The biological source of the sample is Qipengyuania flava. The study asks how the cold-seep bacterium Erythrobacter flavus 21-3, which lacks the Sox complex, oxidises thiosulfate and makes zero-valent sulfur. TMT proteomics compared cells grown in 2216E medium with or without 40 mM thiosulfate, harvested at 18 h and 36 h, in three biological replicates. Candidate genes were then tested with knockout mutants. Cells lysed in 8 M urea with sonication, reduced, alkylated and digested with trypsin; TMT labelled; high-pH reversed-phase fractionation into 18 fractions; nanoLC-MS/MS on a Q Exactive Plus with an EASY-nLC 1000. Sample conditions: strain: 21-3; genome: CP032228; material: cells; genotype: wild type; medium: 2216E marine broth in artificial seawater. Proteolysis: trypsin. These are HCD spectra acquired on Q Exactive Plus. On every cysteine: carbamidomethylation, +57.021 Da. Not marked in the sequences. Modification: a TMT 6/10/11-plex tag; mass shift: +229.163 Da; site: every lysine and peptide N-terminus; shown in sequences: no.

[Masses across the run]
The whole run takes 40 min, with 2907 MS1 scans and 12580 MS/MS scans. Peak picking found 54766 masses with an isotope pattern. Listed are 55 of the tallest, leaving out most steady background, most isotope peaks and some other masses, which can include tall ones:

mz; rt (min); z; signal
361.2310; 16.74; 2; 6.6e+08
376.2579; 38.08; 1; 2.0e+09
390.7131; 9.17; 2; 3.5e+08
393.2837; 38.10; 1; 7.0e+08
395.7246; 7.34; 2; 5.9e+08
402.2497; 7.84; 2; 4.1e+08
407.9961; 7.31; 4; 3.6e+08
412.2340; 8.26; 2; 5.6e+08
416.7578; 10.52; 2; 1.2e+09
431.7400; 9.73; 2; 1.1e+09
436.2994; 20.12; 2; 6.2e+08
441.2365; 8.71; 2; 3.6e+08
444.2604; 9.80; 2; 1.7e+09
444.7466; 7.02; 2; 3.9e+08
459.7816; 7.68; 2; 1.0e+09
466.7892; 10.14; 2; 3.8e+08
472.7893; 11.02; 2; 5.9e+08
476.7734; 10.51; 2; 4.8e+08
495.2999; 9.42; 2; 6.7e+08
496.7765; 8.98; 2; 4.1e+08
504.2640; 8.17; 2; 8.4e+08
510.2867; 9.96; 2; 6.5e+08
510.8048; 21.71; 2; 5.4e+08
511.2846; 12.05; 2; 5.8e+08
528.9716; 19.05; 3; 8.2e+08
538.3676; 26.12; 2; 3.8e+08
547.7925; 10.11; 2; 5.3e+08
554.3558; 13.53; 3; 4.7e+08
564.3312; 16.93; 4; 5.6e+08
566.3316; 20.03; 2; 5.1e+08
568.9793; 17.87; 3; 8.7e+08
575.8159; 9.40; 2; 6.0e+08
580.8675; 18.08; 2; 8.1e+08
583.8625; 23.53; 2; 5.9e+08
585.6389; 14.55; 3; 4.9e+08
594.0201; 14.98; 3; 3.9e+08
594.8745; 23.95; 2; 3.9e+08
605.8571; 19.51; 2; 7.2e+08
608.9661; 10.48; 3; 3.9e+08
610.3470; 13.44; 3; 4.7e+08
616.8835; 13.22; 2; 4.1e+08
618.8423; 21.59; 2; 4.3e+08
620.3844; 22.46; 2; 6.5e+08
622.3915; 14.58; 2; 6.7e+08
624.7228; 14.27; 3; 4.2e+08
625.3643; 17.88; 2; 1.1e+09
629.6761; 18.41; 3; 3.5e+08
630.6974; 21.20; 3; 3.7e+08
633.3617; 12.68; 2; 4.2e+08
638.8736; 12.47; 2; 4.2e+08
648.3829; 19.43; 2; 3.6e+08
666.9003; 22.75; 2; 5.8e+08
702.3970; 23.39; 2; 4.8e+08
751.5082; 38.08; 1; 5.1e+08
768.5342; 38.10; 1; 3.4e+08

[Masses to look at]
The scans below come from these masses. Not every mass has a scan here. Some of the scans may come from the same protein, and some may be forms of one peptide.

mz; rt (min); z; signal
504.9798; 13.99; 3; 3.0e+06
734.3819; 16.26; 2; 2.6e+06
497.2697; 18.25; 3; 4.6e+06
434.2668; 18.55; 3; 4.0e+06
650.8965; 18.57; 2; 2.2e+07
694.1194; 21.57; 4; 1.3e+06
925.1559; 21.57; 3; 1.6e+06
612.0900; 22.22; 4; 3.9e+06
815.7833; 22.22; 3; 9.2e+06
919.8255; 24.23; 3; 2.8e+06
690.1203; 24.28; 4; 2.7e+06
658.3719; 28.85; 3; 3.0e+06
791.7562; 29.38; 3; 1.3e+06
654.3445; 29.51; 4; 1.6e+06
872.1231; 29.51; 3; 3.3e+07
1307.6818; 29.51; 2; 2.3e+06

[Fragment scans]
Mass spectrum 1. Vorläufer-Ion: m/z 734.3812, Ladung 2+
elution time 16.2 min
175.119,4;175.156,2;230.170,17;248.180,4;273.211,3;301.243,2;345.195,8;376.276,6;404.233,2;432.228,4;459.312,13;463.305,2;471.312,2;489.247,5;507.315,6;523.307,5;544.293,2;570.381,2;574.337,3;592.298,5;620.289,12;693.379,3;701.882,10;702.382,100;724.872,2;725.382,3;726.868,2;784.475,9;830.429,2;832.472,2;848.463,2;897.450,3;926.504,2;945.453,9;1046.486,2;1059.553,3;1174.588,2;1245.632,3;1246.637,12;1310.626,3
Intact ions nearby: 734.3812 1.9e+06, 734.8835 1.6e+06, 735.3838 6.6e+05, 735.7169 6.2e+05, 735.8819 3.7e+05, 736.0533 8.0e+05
Ions assigned: tag ion (230.170), b1 (345.195), y1 (376.276), a2 (404.233), b2 (432.228), y2-CH4SO (459.312), b3 (489.247), y2 (523.307), y3-CH4SO (574.337), a4 (592.298), b4 (620.289), p-CH4SO++ (702.382), p-H2O++ (725.382), y5-CH4SO (784.475), b6 (830.429), y5 (848.463), b7 (945.453)
Likeliest peptide: DSGMPLDM(ox)K (0.99)

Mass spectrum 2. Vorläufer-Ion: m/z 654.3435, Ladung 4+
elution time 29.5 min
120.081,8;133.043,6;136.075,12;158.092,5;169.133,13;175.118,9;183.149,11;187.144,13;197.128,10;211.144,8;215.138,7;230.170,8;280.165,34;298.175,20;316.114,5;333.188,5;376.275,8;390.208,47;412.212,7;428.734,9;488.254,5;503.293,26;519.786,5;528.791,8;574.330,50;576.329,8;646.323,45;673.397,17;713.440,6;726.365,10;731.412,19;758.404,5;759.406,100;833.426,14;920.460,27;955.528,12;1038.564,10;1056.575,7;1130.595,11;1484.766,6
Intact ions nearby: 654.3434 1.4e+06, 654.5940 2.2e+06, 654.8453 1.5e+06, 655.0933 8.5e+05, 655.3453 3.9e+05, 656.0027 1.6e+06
Ions assigned: imm C(cam) (133.043), y1-NH3 (158.092), internal PV-CO (169.133), y1 (175.118), internal LP-CO (183.149), internal TI-CO (187.144), internal PV (197.128), internal LP (211.144), internal TI (215.138), tag ion (230.170), internal PVT-H2O (280.165), internal PVT (298.175), internal AED (316.114), y3 (333.188), y4 (390.208), b2 (488.254), y5 (503.293), y6 (574.330), b4 (646.323), y7 (673.397), a5 (731.412), b5 (759.406), y8 (833.426), y9 (920.460), b7 (955.528), b8-H2O (1038.564), b8 (1056.575), y11 (1130.595), b12 (1484.766)
Likeliest peptide: EETGLPVTIAEDPLSCVALGTGR (0.99)

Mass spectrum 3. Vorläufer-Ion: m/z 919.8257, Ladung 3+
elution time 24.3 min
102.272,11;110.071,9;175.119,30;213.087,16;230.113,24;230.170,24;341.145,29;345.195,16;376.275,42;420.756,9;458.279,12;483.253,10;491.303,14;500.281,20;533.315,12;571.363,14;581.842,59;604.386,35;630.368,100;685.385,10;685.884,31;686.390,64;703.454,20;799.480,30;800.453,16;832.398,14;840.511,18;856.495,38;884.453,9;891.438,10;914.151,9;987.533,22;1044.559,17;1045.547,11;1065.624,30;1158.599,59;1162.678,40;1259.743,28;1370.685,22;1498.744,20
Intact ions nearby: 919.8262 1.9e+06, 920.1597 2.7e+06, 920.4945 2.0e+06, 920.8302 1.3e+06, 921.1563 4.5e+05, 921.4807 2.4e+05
Ions assigned: imm H (110.071), internal PD (213.087), tag ion (230.170), internal PDQ (341.145), b1 (345.195), y1 (376.275), y5++ (420.756), b2 (458.279), y2 (491.303), y7++ (533.315), b3 (571.363), y8++ (581.842), y3 (604.386), y9++ (630.368), y10-H2O++ (685.385), y10-NH3++ (685.884), b4 (686.390), y4 (703.454), b5 (799.480), y5 (840.511), b6 (856.495), p-NH3+++ (914.151), b7 (987.533), b8 (1044.559), y7 (1065.624), b9 (1158.599), y8 (1162.678), y9 (1259.743), b11 (1370.685), b12 (1498.744)
Likeliest peptide: DIIDLGMGNPDQPPPQHVIDK (0.99)

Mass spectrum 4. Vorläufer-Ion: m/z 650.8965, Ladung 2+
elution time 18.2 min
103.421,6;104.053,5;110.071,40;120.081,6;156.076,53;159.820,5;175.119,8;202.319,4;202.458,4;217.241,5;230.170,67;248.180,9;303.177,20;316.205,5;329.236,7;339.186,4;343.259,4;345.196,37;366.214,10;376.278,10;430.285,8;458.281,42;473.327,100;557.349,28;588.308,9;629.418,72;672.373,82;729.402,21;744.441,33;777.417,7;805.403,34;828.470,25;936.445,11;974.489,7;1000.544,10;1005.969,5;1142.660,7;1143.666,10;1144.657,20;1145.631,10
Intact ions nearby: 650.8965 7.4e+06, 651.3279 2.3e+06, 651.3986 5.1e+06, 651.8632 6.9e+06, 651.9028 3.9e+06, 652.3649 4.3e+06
Ions assigned: tag ion (230.170), b1 (345.196), y1 (376.278), a2 (430.285), b2 (458.281), y2 (473.327), b3 (557.349), y4 (629.418), b4 (672.373), b5 (729.402), y5 (744.441), b6 (828.470)
Likeliest peptide: DLVN(deam)GVPK (0.99)

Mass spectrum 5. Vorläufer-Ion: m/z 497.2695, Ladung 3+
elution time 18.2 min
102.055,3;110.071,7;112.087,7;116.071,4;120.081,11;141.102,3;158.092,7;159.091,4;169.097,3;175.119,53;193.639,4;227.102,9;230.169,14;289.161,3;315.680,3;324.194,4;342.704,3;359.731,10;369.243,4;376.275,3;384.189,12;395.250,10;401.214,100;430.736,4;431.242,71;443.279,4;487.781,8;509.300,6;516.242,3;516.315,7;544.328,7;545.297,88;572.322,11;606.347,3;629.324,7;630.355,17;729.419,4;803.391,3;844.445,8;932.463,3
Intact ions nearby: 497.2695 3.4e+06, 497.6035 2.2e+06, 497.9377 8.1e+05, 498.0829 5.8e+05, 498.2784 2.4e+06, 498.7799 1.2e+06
Ions assigned: imm E (102.055), imm R-NH3 (112.087), imm F (120.081), y1-NH3 (158.092), y1 (175.119), b1++ (193.639), internal PE (227.102), tag ion (230.169), b3-NH3++ (315.680), b3++ (324.194), y3-NH3 (384.189), y3 (401.214), b5++ (431.242), b6++ (487.781), y4 (516.242), b2-NH3 (516.315), b7++ (545.297), y5 (629.324), b3-NH3 (630.355), b4-NH3 (729.419), b5-NH3 (844.445)
Likeliest peptide: RFNVDLDPER (0.99)

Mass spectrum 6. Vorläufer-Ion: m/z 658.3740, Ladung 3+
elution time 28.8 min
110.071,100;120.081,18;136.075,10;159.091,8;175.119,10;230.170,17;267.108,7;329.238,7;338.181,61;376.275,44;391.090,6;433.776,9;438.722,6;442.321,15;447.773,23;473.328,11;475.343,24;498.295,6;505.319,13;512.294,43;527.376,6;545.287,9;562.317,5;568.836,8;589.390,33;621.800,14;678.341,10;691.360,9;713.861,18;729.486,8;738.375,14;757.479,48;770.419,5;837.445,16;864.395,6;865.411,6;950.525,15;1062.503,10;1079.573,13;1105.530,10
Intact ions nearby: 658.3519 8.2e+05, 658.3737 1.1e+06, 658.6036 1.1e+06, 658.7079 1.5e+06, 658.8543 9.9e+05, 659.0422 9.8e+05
Ions assigned: imm H (110.071), imm F (120.081), imm Y (136.075), y1 (175.119), tag ion (230.170), internal HE (267.108), b1 (329.238), y2 (338.181), b2 (442.321), b6++ (447.773), b7++ (512.294), b8++ (568.836), b3 (589.390), a5 (729.486), y6 (738.375), b5 (757.479), y7 (837.445), y8 (950.525), y9 (1079.573)
Likeliest peptide: VLFPAHEIVTLADYR (0.99)

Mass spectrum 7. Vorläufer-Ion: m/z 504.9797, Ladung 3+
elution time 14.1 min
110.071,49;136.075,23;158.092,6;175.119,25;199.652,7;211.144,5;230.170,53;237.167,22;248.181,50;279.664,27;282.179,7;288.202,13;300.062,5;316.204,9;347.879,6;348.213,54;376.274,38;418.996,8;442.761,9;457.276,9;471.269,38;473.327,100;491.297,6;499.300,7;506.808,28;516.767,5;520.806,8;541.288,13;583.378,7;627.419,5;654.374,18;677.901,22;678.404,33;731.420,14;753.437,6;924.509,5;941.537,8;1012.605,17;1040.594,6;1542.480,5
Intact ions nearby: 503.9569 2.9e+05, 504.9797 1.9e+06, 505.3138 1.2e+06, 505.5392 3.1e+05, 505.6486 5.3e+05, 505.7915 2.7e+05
Relative to scan 4, the neutral mass is about 212.14 Da heavier. Recurring here: scan 4's y1 and y2. Moved by the same mass: scan 4's b5 to 941.537 (b7 here), b6 to 1040.594 (b8 here).
Ions assigned: tag ion (230.170), y2++ (237.167), b3++ (279.664), y1 (376.274), b6++ (442.761), b7++ (471.269), y2 (473.327), p-NH3+++ (499.300), b8++ (520.806), b3-NH3 (541.288), b4-NH3 (654.374), b5-NH3 (753.437), b7-NH3 (924.509), b7 (941.537), a8 (1012.605), b8 (1040.594)
Likeliest peptide: GRDLVNGVPK (0.99)

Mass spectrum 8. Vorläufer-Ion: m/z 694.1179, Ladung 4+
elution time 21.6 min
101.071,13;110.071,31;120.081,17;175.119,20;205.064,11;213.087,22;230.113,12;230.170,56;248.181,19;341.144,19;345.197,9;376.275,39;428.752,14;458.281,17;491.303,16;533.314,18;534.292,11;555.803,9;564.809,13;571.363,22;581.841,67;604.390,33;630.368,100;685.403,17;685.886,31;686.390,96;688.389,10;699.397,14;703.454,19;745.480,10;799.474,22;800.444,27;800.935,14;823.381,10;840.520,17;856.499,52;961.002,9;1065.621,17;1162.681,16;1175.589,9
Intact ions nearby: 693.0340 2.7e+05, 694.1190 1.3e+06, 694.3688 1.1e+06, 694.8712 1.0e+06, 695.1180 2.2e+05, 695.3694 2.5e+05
Against scan 3, the neutral mass is about 15.99 Da heavier. Shared peaks include that scan's y3, y4, y5, y7, y7++, y8, y8++ and y9++.
Ions assigned: imm Q (101.071), imm H (110.071), internal GM(ox) (205.064), internal PD (213.087), tag ion (230.170), internal PDQ (341.144), b1 (345.197), y1 (376.275), b2 (458.281), y2 (491.303), y7++ (533.314), b3 (571.363), y8++ (581.841), y3 (604.390), y9++ (630.368), y10-NH3++ (685.886), b4 (686.390), y4 (703.454), b5 (799.474), y12++ (800.444), y5 (840.520), b6 (856.499), y7 (1065.621), y8 (1162.681)
Likeliest peptide: DIIDLGM(ox)GNPDQPPPQHVIDK (0.99)

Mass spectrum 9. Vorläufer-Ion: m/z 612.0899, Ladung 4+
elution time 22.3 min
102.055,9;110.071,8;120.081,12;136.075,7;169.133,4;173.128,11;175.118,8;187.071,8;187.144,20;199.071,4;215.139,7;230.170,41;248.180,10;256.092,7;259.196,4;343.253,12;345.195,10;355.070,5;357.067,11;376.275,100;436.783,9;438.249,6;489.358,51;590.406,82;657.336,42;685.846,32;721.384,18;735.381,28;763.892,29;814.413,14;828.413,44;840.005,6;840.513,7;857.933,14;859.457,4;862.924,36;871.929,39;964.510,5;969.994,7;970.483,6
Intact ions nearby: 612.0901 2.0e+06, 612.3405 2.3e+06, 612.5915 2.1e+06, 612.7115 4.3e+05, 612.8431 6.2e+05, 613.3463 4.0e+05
Ions assigned: imm E (102.055), imm F (120.081), internal GE (187.071), internal IT-CO (187.144), internal IT (215.139), tag ion (230.170), b1 (345.195), y1 (376.275), b6++ (438.249), y2 (489.358), y3 (590.406), b10++ (657.336), b11++ (685.846), b12++ (735.381), b13++ (763.892), b14++ (828.413), b15-H2O++ (862.924), b15++ (871.929), b17-H2O++ (969.994), b17-NH3++ (970.483)
Likeliest peptide: DFGVARPPEDGVGESITIK (0.99)

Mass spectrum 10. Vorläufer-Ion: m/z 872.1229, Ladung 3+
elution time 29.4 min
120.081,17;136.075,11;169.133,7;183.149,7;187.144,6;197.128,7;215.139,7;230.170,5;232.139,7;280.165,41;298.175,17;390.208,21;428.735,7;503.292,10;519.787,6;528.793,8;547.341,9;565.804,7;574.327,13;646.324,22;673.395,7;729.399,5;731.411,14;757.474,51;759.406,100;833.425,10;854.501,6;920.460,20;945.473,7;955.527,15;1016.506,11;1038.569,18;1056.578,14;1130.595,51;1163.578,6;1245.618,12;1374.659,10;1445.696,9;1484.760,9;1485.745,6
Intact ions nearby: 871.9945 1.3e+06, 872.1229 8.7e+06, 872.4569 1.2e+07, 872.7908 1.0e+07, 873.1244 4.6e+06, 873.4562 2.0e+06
The same neutral mass as scan 2, in a different charge state and at about the same time. The peaks in common include that scan's b12, y4, y5, y6, y7, y8, y9 and y11.
Ions assigned: internal PV-CO (169.133), internal TI-CO (187.144), internal PV (197.128), internal TI (215.139), tag ion (230.170), y2 (232.139), internal PVT-H2O (280.165), internal PVT (298.175), y4 (390.208), y5 (503.292), y11++ (565.804), y6 (574.327), b4 (646.324), y7 (673.395), a5 (731.411), b5 (759.406), y8 (833.425), y9 (920.460), b7 (955.527), y10-NH3 (1016.506), b8-H2O (1038.569), b8 (1056.578), y11 (1130.595), y12 (1245.618), y13 (1374.659), y14 (1445.696), b12 (1484.760)
Likeliest peptide: EETGLPVTIAEDPLSCVALGTGR (0.99)

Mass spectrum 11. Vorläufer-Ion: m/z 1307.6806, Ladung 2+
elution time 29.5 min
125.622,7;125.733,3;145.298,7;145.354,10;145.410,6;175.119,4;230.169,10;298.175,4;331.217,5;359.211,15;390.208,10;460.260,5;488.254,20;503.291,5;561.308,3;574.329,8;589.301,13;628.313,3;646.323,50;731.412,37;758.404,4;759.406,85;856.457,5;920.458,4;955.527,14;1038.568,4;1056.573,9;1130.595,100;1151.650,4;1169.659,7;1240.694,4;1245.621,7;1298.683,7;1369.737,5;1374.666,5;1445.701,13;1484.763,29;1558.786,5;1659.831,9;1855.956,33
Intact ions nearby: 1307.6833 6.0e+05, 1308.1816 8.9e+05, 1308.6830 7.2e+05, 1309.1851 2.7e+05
The same neutral mass as scan 10, in a different charge state and at about the same time. The peaks in common include that scan's y4, y5, y6, y9, y11, y12, y13 and y14.
Ions assigned: y1 (175.119), tag ion (230.169), internal PVT (298.175), a1 (331.217), b1 (359.211), y4 (390.208), a2 (460.260), b2 (488.254), y5 (503.291), a3 (561.308), y6 (574.329), b3 (589.301), b4-H2O (628.313), b4 (646.323), a5 (731.412), b5 (759.406), b6 (856.457), y9 (920.458), b7 (955.527), b8-H2O (1038.568), b8 (1056.573), y11 (1130.595), b9-H2O (1151.650), b9 (1169.659), b10 (1240.694), y12 (1245.621), p-H2O++ (1298.683), b11 (1369.737), y13 (1374.666), y14 (1445.701), b12 (1484.763), y15 (1558.786), y16 (1659.831), y18 (1855.956)
Likeliest peptide: EETGLPVTIAEDPLSCVALGTGR (0.99)

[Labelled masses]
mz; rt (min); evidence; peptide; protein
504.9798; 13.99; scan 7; GRDLVNGVPK; mreB
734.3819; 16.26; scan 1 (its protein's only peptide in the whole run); DSGMPLDM(ox)K; Phage shock protein B (A0A5P6NFN5) (rests on one peptide)
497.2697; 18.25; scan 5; RFNVDLDPER; Aminotransferase (A0A3T1CLD1)
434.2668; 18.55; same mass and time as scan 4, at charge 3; DLVN(deam)GVPK; mreB
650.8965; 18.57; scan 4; DLVN(deam)GVPK; mreB
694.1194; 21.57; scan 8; DIIDLGM(ox)GNPDQPPPQHVIDK; Aminotransferase (A0A3T1CLD1)
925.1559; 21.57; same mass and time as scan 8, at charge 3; DIIDLGM(ox)GNPDQPPPQHVIDK; Aminotransferase (A0A3T1CLD1)
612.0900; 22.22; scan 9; DFGVARPPEDGVGESITIK; mreB
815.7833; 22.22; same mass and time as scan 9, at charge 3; DFGVARPPEDGVGESITIK; mreB
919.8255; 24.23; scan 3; DIIDLGMGNPDQPPPQHVIDK; Aminotransferase (A0A3T1CLD1)
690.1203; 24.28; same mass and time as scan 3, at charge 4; DIIDLGMGNPDQPPPQHVIDK; Aminotransferase (A0A3T1CLD1)
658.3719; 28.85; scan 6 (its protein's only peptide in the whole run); VLFPAHEIVTLADYR; Alkaline phosphatase (A0A5P6N8Z2) (rests on one peptide)
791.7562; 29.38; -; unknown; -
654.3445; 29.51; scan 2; EETGLPVTIAEDPLSCVALGTGR; mreB
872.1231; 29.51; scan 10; EETGLPVTIAEDPLSCVALGTGR; mreB
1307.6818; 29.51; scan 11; EETGLPVTIAEDPLSCVALGTGR; mreB

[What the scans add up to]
- Scans 2, 4, 7, 9, 10 and 11: 4 peptides of Cell shape-determining protein MreB (mreB, A0A222EV78, Qipengyuania flava). These scans cover residues 221-249 and 311-333 of its 347 residues.
- Scans 3, 5 and 8: 2 peptides of Aminotransferase (D0Y83_15410, A0A3T1CLD1, Qipengyuania flava). These scans cover residues 32-52 and 85-94 of its 395 residues.